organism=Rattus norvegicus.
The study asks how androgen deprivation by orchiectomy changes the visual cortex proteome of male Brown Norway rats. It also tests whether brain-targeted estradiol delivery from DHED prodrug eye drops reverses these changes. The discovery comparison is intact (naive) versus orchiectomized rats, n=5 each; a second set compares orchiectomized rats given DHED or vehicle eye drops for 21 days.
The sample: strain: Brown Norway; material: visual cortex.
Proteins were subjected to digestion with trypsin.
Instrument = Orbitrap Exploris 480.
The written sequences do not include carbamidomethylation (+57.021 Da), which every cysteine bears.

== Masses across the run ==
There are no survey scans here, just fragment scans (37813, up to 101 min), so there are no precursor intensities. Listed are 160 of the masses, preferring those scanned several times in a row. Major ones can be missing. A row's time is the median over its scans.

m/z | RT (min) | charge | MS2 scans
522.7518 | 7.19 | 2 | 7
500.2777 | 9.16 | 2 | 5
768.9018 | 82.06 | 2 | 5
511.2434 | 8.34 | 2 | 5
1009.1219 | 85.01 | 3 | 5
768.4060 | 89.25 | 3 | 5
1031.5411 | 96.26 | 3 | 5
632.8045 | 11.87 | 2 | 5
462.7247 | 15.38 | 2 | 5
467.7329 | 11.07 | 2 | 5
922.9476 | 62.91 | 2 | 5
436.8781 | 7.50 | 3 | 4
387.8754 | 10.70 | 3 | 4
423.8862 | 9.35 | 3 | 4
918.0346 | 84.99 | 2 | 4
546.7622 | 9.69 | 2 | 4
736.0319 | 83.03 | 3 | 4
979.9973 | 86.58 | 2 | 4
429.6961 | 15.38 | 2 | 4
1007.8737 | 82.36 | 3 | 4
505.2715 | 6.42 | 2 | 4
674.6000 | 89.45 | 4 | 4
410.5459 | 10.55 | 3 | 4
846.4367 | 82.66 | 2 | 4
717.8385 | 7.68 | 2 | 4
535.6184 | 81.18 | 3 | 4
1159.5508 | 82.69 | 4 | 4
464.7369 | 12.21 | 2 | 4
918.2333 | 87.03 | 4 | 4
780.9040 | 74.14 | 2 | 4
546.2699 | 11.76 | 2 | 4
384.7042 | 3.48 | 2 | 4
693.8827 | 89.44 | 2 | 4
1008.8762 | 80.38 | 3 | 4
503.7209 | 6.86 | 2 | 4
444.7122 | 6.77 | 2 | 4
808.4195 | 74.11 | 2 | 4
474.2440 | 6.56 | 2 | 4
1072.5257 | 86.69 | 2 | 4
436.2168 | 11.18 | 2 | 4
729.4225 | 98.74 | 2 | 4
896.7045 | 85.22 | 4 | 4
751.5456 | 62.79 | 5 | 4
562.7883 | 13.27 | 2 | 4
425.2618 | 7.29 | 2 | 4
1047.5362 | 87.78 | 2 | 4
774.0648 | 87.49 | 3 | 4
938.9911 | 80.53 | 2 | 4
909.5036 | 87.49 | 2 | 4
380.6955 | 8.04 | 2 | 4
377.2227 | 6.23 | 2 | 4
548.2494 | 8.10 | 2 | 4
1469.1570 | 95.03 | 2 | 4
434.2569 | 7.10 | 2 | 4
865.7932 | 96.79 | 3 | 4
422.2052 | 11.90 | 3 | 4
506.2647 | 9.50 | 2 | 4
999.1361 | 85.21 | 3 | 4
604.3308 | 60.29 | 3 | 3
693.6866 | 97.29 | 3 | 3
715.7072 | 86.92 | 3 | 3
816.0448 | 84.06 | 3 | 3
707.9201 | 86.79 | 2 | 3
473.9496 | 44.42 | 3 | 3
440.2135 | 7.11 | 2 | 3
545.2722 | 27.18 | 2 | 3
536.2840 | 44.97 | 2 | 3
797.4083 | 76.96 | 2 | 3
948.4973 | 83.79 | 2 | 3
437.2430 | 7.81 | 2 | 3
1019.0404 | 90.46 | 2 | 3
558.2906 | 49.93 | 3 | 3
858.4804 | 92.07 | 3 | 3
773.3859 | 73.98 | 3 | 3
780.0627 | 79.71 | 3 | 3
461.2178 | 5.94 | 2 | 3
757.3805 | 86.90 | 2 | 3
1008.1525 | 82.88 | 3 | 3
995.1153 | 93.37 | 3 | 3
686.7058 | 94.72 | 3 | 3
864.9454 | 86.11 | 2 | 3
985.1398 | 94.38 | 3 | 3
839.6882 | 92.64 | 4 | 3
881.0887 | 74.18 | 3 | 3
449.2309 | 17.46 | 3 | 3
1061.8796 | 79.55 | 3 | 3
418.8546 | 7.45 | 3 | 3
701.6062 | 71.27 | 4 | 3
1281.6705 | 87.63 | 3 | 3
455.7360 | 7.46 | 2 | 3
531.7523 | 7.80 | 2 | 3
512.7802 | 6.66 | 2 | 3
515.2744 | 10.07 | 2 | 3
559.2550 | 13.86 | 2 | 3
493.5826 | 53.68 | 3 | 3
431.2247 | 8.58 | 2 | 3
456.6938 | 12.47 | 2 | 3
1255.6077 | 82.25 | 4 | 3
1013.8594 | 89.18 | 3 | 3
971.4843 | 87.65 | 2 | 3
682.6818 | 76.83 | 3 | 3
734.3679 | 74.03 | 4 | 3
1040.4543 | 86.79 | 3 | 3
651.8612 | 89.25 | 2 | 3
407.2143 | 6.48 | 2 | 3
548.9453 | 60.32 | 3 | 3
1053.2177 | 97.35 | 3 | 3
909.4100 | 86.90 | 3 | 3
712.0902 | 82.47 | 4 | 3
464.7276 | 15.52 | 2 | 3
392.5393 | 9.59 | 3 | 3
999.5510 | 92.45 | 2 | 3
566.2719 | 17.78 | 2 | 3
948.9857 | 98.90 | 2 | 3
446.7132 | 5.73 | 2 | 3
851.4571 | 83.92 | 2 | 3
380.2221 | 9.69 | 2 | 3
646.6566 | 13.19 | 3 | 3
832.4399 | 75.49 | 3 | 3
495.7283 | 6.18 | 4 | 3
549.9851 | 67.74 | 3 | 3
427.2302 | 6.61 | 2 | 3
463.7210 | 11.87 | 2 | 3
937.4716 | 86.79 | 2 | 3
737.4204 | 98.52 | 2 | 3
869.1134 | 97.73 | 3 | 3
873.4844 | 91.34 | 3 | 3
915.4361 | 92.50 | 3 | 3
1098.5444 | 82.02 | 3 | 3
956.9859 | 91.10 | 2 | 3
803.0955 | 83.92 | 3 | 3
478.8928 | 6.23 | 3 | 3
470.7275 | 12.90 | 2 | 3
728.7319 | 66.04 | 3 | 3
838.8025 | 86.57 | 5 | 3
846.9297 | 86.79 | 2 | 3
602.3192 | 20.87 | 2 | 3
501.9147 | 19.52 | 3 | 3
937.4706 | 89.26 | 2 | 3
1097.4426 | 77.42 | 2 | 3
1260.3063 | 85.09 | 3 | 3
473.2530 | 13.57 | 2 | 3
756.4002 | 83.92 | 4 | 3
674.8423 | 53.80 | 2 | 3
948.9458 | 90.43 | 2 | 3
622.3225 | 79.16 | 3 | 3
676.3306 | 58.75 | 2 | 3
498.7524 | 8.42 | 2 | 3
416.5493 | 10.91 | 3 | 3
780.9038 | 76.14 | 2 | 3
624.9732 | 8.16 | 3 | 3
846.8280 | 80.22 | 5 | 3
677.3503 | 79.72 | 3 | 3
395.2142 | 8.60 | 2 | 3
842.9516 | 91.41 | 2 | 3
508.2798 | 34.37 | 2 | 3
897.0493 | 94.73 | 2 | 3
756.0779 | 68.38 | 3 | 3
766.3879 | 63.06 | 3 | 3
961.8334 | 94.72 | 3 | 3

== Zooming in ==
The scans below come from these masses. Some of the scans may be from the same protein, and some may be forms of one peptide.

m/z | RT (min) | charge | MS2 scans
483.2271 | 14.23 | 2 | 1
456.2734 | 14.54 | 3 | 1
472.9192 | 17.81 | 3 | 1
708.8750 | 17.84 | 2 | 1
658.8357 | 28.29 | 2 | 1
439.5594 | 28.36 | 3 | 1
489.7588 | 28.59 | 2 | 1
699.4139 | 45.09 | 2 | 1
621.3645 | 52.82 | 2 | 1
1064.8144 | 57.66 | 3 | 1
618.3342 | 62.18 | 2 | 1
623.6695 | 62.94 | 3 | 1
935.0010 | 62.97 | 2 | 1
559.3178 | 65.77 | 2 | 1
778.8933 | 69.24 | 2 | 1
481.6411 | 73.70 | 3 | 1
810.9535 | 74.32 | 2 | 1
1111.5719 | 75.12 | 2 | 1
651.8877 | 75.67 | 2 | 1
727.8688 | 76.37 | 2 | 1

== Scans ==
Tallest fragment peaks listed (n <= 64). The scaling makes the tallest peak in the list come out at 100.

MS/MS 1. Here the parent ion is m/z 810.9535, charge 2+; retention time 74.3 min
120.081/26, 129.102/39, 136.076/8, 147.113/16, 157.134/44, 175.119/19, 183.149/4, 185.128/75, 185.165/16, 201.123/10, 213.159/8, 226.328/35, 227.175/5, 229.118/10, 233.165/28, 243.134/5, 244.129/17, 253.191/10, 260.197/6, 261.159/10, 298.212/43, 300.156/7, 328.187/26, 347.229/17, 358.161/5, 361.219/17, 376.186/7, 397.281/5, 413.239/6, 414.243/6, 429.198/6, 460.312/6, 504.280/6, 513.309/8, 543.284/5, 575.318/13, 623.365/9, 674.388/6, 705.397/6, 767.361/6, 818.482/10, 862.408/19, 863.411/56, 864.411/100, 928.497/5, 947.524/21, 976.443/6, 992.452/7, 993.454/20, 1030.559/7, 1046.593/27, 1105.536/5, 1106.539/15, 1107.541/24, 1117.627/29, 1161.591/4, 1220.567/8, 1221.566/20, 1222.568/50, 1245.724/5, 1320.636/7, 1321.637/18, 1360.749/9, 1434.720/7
Matched peaks: 147.11: y_1; 260.20: y_2; 347.23: y_3; 460.31: y_4; 705.40: y_6; 818.48: y_7; 947.52: y_8; 1046.59: y_9; 1117.63: y_10; 1245.72: y_11; 623.37: y_11++; 1360.75: y_12; 261.16: b_2; 376.19: b_3; 504.28: b_4; 575.32: b_5; 674.39: b_6; 1030.56: b_9; 1161.59: b_10; 129.10: y_1-H2O; 233.17: a_2; 300.16: int(AVE); 413.24: int(AVEL); 120.08: immonium F
Likeliest peptide: FLDKAVELNMISLK - 99%

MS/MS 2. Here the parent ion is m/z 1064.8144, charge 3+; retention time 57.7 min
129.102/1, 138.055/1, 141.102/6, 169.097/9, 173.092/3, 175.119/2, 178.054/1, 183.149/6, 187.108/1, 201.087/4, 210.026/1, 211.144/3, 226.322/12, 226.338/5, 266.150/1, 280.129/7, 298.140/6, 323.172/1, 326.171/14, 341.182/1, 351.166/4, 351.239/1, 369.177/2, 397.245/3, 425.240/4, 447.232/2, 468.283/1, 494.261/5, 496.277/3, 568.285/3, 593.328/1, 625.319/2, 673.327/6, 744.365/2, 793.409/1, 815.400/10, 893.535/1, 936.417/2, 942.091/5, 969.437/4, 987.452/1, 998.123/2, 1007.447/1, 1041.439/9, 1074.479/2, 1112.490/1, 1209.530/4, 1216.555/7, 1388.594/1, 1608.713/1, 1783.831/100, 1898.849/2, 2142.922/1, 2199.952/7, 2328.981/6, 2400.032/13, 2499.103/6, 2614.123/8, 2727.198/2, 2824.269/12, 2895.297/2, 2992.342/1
Matched peaks: 175.12: y_1; 447.23: y_5; 673.33: y_7; 744.37: y_8; 815.40: y_9; 987.45: y_11; 1074.48: y_12; 1216.56: y_14; 1783.83: y_20; 1898.85: y_21; 1007.45: y_22++; 2142.92: y_23; 2199.95: y_24; 2328.98: y_25; 2400.03: y_26; 2499.10: y_27; 2614.12: y_28; 2727.20: y_29; 2824.27: y_30; 2895.30: y_31; 2992.34: y_32; 998.12: y_32+++; 201.09: b_2; 298.14: b_3; 369.18: b_4; 793.41: b_8; 969.44: y_11-H2O; 280.13: b_3-H2O; 351.17: b_4-H2O; 173.09: a_2; 341.18: a_4; 141.10: int(AP-CO); 169.10: int(AP); 183.15: int(PL-CO); 211.14: int(PL); 266.15: int(PAP); 326.17: int(PLD); 425.24: int(PLDV); 494.26: int(PAPLD); 496.28: int(PLDVA); 568.29: int(PRAGAD); 593.33: int(PAPLDV); 625.32: int(PLDVAE)
Likeliest peptide: EAPAPLDVAEGEDDPRAGADAASGDAAPEASGGR - 99%

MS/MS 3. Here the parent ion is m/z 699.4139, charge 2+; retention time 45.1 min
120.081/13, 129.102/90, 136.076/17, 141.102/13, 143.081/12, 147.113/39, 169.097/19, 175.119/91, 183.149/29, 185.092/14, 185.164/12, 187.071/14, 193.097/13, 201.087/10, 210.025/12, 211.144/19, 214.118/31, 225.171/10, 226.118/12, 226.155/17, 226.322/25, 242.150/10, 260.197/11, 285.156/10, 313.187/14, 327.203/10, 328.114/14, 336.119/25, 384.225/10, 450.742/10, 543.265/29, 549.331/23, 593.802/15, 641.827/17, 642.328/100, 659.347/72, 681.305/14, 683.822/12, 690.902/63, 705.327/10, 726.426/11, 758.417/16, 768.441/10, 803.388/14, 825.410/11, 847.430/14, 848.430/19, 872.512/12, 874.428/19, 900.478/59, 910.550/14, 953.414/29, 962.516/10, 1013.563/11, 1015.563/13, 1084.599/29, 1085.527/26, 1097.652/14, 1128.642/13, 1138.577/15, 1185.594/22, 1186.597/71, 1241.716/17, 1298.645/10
Matched peaks: 175.12: y_1; 1015.56: y_10; 1128.64: y_11; 1241.72: y_12; 726.43: b_7; 910.55: b_9; 768.44: y_7-H2O; 690.90: parent-NH3++
Likeliest peptide: RIIAASNIALAER - 99%

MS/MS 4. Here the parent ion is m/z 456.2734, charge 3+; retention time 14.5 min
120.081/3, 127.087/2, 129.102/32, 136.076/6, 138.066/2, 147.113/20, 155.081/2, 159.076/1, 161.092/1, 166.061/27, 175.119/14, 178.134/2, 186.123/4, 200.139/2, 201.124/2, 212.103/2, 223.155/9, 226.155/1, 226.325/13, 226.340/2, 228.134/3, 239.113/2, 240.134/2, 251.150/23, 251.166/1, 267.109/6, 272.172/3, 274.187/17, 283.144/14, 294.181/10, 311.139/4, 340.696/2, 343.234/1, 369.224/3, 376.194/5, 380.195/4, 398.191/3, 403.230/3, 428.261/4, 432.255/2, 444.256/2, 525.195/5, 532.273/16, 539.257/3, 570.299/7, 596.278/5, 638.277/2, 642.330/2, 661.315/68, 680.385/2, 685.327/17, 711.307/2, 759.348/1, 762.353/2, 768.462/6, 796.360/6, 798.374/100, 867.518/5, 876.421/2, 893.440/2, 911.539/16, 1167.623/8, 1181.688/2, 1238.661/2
Matched peaks: 147.11: y_1; 768.46: y_7; 1181.69: y_11; 186.12: b_2; 129.10: y_1-H2O; 226.16: y_2-H2O; 283.14: b_3-H2O
Likeliest peptide: GKDIGKPIEKGPK - 90%
Another precursor seems to contribute: IHEEEVR/2 at m/z 456.23, with 175.12: y_1; 251.15: b_2; 274.19: y_2; 380.20: b_3; 403.23: y_3; 532.27: y_4; 638.28: b_5; 661.32: y_5; 798.37: y_6

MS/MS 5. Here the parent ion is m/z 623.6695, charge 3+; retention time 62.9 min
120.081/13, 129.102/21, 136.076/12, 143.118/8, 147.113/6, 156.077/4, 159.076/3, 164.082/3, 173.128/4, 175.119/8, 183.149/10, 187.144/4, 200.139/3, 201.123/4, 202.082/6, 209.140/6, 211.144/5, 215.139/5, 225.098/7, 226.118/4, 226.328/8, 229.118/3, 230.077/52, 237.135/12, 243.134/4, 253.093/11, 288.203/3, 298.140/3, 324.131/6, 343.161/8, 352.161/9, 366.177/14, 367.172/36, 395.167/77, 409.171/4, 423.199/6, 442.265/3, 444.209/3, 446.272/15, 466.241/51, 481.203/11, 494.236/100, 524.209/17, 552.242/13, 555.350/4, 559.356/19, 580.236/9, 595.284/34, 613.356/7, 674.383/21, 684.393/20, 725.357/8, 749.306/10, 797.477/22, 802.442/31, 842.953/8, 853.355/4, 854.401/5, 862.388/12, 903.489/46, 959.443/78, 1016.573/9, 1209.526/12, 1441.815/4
Matched peaks: 749.31: y_6; 862.39: y_7; 959.44: y_8; 442.27: b_4; 555.35: b_5; 684.39: b_6; 797.48: b_7
Likeliest peptide: IAKELEIIPLQRDDES - 99%
Another precursor seems to contribute: DNLTQDLGTLR/2 at m/z 623.32, with 175.12: y_1; 230.08: b_2; 288.20: y_2; 343.16: b_3; 444.21: b_4; 446.27: y_4; 559.36: y_5; 674.38: y_6; 802.44: y_7; 903.49: y_8; 1016.57: y_9

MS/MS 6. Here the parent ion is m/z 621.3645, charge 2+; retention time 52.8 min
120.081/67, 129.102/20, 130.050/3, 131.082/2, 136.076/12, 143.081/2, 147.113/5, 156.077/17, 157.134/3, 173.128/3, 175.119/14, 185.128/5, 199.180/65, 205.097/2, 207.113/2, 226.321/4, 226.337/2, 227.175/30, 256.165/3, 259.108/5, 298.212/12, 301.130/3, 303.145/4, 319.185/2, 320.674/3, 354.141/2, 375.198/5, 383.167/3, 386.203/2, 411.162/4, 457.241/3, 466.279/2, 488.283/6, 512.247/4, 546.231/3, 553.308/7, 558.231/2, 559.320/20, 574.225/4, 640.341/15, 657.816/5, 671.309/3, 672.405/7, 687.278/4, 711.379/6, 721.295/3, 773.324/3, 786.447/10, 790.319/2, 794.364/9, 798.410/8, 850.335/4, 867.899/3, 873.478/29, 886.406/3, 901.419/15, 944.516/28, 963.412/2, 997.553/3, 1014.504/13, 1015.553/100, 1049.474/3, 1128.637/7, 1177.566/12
Against scan 3, the neutral mass is about 156.10 Da lighter. Shared peaks include that scan's y_1, y_10 and y_11.
Matched peaks: 175.12: y_1; 375.20: y_3; 488.28: y_4; 559.32: y_5; 672.41: y_6; 786.45: y_7; 873.48: y_8; 944.52: y_9; 1015.55: y_10; 1128.64: y_11; 227.18: b_2; 298.21: b_3; 199.18: a_2; 143.08: int(AA); 157.13: int(IA-CO); 185.13: int(IA); 256.17: int(IAA); 386.20: int(ASNI)
Likeliest peptide: IIAASNIALAER - 99%

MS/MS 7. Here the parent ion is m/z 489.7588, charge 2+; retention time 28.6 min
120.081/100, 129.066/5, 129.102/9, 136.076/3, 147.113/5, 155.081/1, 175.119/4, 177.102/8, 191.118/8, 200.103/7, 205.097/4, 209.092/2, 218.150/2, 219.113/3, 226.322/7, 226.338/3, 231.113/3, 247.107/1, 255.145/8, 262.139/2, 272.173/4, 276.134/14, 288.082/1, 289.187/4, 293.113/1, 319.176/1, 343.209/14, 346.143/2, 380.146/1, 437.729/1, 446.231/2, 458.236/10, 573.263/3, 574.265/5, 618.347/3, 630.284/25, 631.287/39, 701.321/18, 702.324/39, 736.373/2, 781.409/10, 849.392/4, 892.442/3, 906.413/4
Matched peaks: 147.11: y_1; 736.37: y_6; 129.10: y_1-H2O; 701.32: b_6-H2O
Likeliest peptide: NKMDVMIK - 90%

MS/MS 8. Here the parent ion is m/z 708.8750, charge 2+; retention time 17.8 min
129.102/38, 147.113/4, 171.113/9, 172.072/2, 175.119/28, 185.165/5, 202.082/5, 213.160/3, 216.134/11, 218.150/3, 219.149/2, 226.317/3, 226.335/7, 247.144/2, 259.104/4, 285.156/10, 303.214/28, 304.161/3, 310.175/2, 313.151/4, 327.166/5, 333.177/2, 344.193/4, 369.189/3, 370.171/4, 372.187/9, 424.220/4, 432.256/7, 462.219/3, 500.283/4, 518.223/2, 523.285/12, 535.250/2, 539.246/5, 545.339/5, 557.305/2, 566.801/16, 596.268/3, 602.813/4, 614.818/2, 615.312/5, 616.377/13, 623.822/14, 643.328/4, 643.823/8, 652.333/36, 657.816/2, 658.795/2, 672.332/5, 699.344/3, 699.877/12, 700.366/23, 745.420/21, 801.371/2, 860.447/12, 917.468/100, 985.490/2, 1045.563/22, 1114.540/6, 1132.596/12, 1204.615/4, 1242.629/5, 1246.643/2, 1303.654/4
Matched peaks: 175.12: y_1; 303.21: y_2; 432.26: y_3; 545.34: y_4; 616.38: y_5; 745.42: y_6; 860.45: y_7; 917.47: y_8; 1045.56: y_9; 523.29: y_9++; 1132.60: y_10; 566.80: y_10++; 1246.64: y_11; 623.82: y_11++; 1303.65: y_12; 652.33: y_12++; 171.11: b_2; 285.16: b_3; 372.19: b_4; 500.28: b_5; 557.31: b_6; 672.33: b_7; 801.37: b_8; 985.49: b_10; 1114.54: b_11; 1242.63: b_12; 614.82: y_11-H2O++; 615.31: y_11-NH3++; 643.33: y_12-H2O++; 643.82: y_12-NH3++; 344.19: a_4; 699.88: parent-H2O++; 700.37: parent-NH3++; 172.07: int(GN); 202.08: int(NS); 216.13: int(SK); 259.10: int(GNS)
Likeliest peptide: IGNSKGDEALEKR - 99%

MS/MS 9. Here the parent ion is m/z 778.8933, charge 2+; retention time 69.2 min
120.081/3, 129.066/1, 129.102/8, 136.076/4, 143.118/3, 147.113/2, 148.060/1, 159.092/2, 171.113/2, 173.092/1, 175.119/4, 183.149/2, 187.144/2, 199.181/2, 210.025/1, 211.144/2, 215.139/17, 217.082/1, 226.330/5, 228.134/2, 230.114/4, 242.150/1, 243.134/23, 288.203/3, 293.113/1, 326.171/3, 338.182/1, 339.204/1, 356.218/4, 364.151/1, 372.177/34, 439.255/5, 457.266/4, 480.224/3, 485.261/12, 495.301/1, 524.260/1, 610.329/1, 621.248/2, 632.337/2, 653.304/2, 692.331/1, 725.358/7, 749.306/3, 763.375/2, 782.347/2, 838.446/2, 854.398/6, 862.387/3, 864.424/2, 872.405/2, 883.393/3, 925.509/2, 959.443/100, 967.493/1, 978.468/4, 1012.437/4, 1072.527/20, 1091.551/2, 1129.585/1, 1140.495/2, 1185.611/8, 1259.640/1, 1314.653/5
Relative to scan 5, this peptide measures about 312.21 Da lighter. Shared peaks include scan 5's y_6, y_7 and y_8. Shifted by that mass: scan 5's b_5 to 243.13 (b_2 here), b_6 to 372.18 (b_3 here), b_7 to 485.26 (b_4 here).
Matched peaks: 621.25: y_5; 749.31: y_6; 862.39: y_7; 959.44: y_8; 480.22: y_8++; 1072.53: y_9; 1185.61: y_10; 1314.65: y_11; 243.13: b_2; 372.18: b_3; 485.26: b_4; 217.08: y_2-H2O; 215.14: a_2; 457.27: a_4; 183.15: int(IP-CO); 211.14: int(IP); 242.15: int(LQ); 339.20: int(PLQ); 356.22: int(LEI); 495.30: int(PLQR); 610.33: int(PLQRD); 725.36: int(PLQRDD)
Likeliest peptide: ELEIIPLQRDDES - 99%
Another precursor seems to contribute: TQYEAVATSNMQETEEWYR/3 at m/z 779.34, with 175.12: y_1; 230.11: b_2; 338.18: y_2; 524.26: y_3; 653.30: y_4; 782.35: y_5; 883.39: y_6; 1012.44: y_7; 1140.50: y_8

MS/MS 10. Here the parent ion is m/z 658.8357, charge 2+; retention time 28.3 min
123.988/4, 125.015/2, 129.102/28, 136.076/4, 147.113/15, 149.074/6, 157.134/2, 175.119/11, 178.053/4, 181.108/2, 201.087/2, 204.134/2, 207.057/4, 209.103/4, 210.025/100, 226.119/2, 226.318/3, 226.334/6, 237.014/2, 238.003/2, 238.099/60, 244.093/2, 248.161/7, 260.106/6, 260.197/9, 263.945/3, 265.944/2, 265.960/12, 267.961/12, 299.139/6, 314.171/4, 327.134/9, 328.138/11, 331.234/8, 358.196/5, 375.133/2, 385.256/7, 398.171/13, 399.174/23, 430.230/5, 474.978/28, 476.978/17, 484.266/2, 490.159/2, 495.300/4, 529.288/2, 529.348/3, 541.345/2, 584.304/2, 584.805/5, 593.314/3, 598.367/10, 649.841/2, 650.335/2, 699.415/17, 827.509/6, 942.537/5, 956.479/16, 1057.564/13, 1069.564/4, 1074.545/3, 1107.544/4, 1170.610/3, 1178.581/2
Matched peaks: 175.12: y_1; 385.26: y_3; 541.35: y_5; 598.37: y_6; 699.42: y_7; 827.51: y_8; 942.54: y_9; 1057.56: y_10; 529.29: y_10++; 593.31: y_11++; 260.11: b_2; 375.13: b_3; 490.16: b_4; 584.30: y_11-H2O++; 584.81: y_11-NH3++
Likeliest peptide: MQDDKTGGVPIR - 99%

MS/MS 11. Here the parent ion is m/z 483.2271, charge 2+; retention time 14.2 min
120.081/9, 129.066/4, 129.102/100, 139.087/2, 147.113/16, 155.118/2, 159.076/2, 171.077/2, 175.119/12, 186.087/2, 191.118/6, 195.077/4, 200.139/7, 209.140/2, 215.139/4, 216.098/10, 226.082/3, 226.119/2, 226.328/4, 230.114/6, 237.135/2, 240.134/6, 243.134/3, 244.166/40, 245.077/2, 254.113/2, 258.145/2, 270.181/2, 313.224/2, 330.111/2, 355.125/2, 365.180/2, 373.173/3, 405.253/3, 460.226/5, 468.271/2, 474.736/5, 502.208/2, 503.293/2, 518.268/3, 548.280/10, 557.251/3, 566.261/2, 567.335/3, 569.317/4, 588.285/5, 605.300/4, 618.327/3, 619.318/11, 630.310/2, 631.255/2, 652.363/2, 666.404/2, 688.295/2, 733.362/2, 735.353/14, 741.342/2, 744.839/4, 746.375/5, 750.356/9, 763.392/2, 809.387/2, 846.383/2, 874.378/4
Matched peaks: 175.12: y_1; 548.28: y_5; 619.32: y_6; 750.36: y_7; 216.10: b_2; 846.38: y_8-H2O; 330.11: b_3-NH3
Likeliest peptide: TNMASSAQR - 90%

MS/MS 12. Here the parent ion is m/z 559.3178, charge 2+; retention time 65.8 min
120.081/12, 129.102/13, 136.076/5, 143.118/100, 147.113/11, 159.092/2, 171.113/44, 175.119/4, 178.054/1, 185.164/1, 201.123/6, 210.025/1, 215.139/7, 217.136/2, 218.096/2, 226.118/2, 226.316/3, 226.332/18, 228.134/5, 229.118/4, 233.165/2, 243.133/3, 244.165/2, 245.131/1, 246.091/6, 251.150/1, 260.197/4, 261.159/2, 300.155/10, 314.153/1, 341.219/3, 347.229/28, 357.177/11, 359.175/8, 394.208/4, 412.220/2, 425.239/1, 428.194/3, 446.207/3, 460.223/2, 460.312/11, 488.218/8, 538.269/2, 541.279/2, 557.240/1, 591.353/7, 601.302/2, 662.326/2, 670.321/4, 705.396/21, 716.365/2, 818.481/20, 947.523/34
Compared with scan 1, the neutral mass is about 503.27 Da lighter. Recurring here: scan 1's y_1, y_2, y_3, y_4, y_6, y_7 and y_8. Shifted by that mass: that scan's b_6 to 171.11 (b_2 here).
Matched peaks: 147.11: y_1; 260.20: y_2; 347.23: y_3; 460.31: y_4; 591.35: y_5; 705.40: y_6; 818.48: y_7; 947.52: y_8; 171.11: b_2; 300.16: b_3; 129.10: y_1-H2O; 143.12: a_2; 201.12: int(IS); 215.14: int(EL-CO); 217.14: int(MI-CO); 218.10: int(NM-CO); 228.13: int(LN); 229.12: int(VE); 243.13: int(EL); 245.13: int(MI); 246.09: int(NM); 357.18: int(ELN); 359.18: int(LNM); 446.21: int(NMIS); 488.22: int(ELNM)
Likeliest peptide: AVELNMISLK - 99%

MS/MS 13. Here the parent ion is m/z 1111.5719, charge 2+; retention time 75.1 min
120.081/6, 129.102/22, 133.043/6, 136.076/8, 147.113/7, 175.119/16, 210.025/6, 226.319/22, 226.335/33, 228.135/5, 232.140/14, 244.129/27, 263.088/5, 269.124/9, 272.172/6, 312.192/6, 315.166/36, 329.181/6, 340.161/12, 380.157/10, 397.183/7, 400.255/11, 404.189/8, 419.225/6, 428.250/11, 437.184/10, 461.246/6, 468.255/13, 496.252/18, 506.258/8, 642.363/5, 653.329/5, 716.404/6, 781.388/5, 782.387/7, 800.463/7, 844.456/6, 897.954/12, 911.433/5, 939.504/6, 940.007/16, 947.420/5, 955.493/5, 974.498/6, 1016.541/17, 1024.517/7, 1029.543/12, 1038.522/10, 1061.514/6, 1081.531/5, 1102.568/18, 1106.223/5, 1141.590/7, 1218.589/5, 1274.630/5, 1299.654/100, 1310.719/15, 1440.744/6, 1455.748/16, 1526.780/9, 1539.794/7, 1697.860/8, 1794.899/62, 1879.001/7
Matched peaks: 175.12: y_1; 800.46: y_8; 1016.54: y_10; 1299.65: y_13; 1455.75: y_15; 1526.78: y_16; 1697.86: y_18; 1794.90: y_19; 897.95: y_19++; 244.13: b_3; 315.17: b_4; 428.25: b_5; 400.26: a_5; 1102.57: parent-H2O++; 228.14: int(GVA); 269.12: int(PGN); 340.16: int(PGNA); 397.18: int(PGNAG); 496.25: int(PGNAGV)
Likeliest peptide: SGVALPGNAGVPADSEAGLLEAAR - 90%
Another precursor seems to contribute: IYCVACQELDSDVDKDNPALNAQAALSQAR/3 at m/z 1112.53, with 437.18: b_3; 461.25: y_4; 716.40: y_7; 1029.54: y_10; 1310.72: y_13; 1539.79: y_15

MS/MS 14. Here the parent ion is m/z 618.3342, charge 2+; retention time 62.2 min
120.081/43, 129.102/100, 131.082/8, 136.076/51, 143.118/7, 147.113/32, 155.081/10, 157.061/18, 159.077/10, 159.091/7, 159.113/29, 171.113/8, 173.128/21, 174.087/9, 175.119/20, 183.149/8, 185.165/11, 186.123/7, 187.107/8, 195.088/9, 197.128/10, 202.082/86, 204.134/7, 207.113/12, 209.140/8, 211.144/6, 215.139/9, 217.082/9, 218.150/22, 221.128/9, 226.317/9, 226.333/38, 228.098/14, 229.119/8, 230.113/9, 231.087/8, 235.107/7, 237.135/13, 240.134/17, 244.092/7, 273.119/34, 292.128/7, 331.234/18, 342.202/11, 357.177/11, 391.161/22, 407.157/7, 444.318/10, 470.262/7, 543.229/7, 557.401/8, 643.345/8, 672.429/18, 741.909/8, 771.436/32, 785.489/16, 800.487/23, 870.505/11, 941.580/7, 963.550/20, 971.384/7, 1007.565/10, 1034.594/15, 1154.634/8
Matched peaks: 147.11: y_1; 218.15: y_2; 331.23: y_3; 444.32: y_4; 557.40: y_5; 672.43: y_6; 800.49: y_7; 963.55: y_8; 1034.59: y_9; 202.08: b_2; 273.12: b_3; 129.10: y_1-H2O; 174.09: a_2; 342.20: int(DLL); 357.18: int(QDL); 407.16: int(YQD); 470.26: int(QDLL); 136.08: immonium Y
Likeliest peptide: SNAYQDLLLAK - 99%

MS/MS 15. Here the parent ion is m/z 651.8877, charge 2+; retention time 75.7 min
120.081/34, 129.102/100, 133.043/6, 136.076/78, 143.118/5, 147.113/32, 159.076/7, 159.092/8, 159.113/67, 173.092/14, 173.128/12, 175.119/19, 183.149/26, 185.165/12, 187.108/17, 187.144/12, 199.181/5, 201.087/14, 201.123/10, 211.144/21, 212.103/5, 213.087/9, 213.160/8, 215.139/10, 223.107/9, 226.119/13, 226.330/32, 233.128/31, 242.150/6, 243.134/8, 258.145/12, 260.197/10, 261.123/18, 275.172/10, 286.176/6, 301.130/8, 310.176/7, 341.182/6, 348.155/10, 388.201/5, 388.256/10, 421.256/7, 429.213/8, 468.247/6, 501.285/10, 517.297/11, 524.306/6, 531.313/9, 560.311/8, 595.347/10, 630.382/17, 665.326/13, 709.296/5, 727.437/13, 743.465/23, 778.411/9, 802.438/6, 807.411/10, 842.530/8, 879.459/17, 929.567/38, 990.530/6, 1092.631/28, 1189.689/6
Matched peaks: 147.11: y_1; 275.17: y_2; 388.26: y_3; 517.30: y_4; 630.38: y_5; 743.47: y_6; 842.53: y_7; 929.57: y_8; 1092.63: y_9; 1189.69: y_10; 595.35: y_10++; 211.14: b_2; 560.31: b_5; 129.10: y_1-H2O; 258.15: y_2-NH3; 183.15: a_2; 348.16: int(PYS); 136.08: immonium Y
Likeliest peptide: LPYSVLLEIQK - 99%

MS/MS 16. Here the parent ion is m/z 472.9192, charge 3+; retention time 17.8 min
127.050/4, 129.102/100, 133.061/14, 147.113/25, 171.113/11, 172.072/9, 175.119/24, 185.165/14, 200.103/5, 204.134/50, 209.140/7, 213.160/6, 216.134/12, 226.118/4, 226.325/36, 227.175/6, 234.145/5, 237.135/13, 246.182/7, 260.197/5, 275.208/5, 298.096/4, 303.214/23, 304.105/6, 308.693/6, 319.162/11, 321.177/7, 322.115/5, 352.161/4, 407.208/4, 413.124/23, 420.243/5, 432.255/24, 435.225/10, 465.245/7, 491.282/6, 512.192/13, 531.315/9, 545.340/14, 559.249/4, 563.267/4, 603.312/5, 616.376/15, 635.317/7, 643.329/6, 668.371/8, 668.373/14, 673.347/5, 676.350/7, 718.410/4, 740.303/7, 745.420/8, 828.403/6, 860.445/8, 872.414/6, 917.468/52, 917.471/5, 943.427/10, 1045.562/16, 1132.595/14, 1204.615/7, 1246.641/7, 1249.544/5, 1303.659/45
Same neutral mass as scan 8, at another charge and at about the same time. Recurring here: that scan's y_5, y_6, y_7, y_8, y_9, y_10, y_11 and y_12.
Matched peaks: 175.12: y_1; 303.21: y_2; 432.26: y_3; 545.34: y_4; 616.38: y_5; 308.69: y_5++; 745.42: y_6; 860.45: y_7; 917.47: y_8; 1045.56: y_9; 1132.60: y_10; 1246.64: y_11; 1303.66: y_12; 435.23: y_12+++; 171.11: b_2; 872.41: b_9; 643.33: y_12-H2O++
Likeliest peptide: IGNSKGDEALEKR - 99%
Another precursor seems to contribute: DCHVIDGK/2 at m/z 472.22, with 147.11: y_1; 204.13: y_2; 319.16: y_3; 413.12: b_3; 512.19: b_4; 531.32: y_5; 668.37: y_6; 740.30: b_6; 828.40: y_7

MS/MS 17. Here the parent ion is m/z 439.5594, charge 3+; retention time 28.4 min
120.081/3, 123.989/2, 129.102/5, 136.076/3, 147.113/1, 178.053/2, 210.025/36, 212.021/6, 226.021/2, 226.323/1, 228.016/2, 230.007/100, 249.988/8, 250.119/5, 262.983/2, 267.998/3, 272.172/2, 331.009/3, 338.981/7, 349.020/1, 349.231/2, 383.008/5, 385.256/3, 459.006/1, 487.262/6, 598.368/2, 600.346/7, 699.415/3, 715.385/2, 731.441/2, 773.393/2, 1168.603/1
The same neutral mass as scan 10, at another charge and at about the same time. Shared peaks include scan 10's y_3, y_6 and y_7.
Matched peaks: 385.26: y_3; 598.37: y_6; 699.42: y_7; 1168.60: y_11-NH3
Likeliest peptide: MQDDKTGGVPIR - 90%

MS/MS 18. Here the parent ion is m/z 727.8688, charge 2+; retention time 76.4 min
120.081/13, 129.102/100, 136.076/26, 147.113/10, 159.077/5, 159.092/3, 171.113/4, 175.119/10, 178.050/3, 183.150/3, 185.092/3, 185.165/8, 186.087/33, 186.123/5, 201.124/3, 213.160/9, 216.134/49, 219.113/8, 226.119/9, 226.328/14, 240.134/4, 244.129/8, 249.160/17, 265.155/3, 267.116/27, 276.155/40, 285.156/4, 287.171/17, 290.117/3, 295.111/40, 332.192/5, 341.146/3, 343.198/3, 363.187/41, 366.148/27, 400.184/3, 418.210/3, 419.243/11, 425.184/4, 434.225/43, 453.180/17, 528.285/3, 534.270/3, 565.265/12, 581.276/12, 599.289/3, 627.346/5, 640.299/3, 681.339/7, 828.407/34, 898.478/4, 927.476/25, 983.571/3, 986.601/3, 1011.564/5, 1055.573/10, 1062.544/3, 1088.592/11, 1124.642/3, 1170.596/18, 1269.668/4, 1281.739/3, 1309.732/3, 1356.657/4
Matched peaks: none made
Likeliest peptide: no reliable match

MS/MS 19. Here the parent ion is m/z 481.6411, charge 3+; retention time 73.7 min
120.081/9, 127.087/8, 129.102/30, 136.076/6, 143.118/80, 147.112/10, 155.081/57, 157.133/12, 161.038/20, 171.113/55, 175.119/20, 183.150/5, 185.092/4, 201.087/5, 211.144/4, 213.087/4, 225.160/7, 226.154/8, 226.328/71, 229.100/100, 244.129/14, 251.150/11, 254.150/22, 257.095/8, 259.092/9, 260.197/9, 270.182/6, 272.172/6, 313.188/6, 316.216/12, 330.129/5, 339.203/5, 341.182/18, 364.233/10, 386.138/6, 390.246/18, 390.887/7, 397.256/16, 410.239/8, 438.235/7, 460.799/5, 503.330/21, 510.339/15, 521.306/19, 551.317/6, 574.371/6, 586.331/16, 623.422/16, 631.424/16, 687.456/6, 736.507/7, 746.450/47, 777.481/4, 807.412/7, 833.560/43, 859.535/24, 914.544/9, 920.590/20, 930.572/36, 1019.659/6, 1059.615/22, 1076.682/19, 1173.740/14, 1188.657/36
Matched peaks: 147.11: y_1; 260.20: y_2; 397.26: y_3; 510.34: y_4; 623.42: y_5; 736.51: y_6; 833.56: y_7; 920.59: y_8; 460.80: y_8++; 1019.66: y_9; 1076.68: y_10; 1173.74: y_11; 171.11: b_2; 270.18: b_3; 129.10: y_1-H2O; 143.12: a_2; 244.13: int(GVS); 254.15: int(VPG); 341.18: int(PGVS); 364.23: int(LLH); 438.24: int(PGVSP); 551.32: int(PGVSPL); 574.37: int(PLLLH); 687.46: int(PLLLHI)
Likeliest peptide: GIVPGVSPLLLHIK - 99%

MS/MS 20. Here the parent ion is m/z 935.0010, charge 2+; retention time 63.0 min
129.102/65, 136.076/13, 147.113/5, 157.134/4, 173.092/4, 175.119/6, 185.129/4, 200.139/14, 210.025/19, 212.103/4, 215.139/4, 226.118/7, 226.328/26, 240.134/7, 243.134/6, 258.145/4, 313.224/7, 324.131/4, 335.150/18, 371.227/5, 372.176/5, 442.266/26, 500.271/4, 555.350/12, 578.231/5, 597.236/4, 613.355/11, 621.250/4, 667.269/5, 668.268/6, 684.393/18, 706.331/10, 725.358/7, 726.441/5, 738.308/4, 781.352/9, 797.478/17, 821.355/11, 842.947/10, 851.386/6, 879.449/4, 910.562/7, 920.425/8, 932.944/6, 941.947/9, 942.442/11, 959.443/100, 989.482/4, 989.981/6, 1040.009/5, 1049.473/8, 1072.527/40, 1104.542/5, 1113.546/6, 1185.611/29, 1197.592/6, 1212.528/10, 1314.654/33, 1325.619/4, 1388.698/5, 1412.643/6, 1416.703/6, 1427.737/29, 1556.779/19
The same neutral mass as scan 5, at another charge and at about the same time. Recurring here: that scan's b_4, b_5, b_6, b_7 and y_8.
Matched peaks: 621.25: y_5; 959.44: y_8; 1072.53: y_9; 1185.61: y_10; 1314.65: y_11; 1427.74: y_12; 1556.78: y_13; 842.95: y_14++; 185.13: b_2; 313.22: b_3; 442.27: b_4; 555.35: b_5; 684.39: b_6; 797.48: b_7; 910.56: b_8; 157.13: a_2; 200.14: int(AK); 215.14: int(EL-CO); 240.13: int(KE-H2O); 243.13: int(EL); 258.15: int(KE); 371.23: int(KEL); 372.18: int(ELE); 500.27: int(KELE); 725.36: int(PLQRDD)
Likeliest peptide: IAKELEIIPLQRDDES - 99%

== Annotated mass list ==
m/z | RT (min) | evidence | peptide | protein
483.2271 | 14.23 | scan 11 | TNMASSAQR | Cetn2
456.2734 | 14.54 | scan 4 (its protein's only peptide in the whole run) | GKDIGKPIEKGPK | Edf1 (rests on one peptide)
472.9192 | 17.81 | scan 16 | IGNSKGDEALEKR | Psat1
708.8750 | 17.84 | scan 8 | IGNSKGDEALEKR | Psat1
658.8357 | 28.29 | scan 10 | MQDDKTGGVPIR | RCG20857 (A6JDP6)
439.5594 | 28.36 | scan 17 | MQDDKTGGVPIR | RCG20857 (A6JDP6)
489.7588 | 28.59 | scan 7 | NKMDVMIK | Impa1
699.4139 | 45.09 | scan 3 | RIIAASNIALAER | Impa1
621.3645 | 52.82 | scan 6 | IIAASNIALAER | Impa1
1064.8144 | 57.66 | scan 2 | EAPAPLDVAEGEDDPRAGADAASGDAAPEASGGR | Plcl1
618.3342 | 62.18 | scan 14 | SNAYQDLLLAK | RCG20857 (A6JDP6)
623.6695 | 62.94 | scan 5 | IAKELEIIPLQRDDES | Impa1
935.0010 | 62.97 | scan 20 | IAKELEIIPLQRDDES | Impa1
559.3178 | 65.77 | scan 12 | AVELNMISLK | Psat1
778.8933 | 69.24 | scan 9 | ELEIIPLQRDDES | Impa1
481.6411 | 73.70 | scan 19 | GIVPGVSPLLLHIK | Plcl1
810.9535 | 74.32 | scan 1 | FLDKAVELNMISLK | Psat1
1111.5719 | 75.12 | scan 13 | SGVALPGNAGVPADSEAGLLEAAR | Plcl1
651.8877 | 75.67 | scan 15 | LPYSVLLEIQK | Psat1
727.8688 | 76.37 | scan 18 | unlabelled | -

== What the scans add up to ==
- Scans 1, 8, 12, 15 and 16: 4 peptides of Phosphoserine aminotransferase (Psat1, A0A0G2KAC0). These scans cover residues 17-27 and 307-333 of its 370 residues.
- Scans 2, 13 and 19: 3 peptides of Phosphoinositide phospholipase C (Plcl1, A6IP21). These scans cover residues 9-42, 48-71 and 714-727 of its 1096 residues.
- Scans 3, 5, 6, 7, 9 and 20: 5 peptides of Inositol monophosphatase 1 (Impa1, P97697). These scans cover residues 29-36 and 249-277 of its 277 residues.
- Scans 10, 14 and 17: 2 peptides of RCG20857 (rCG_20857, A6JDP6). These scans cover residues 1-12 and 367-377 of its 395 residues.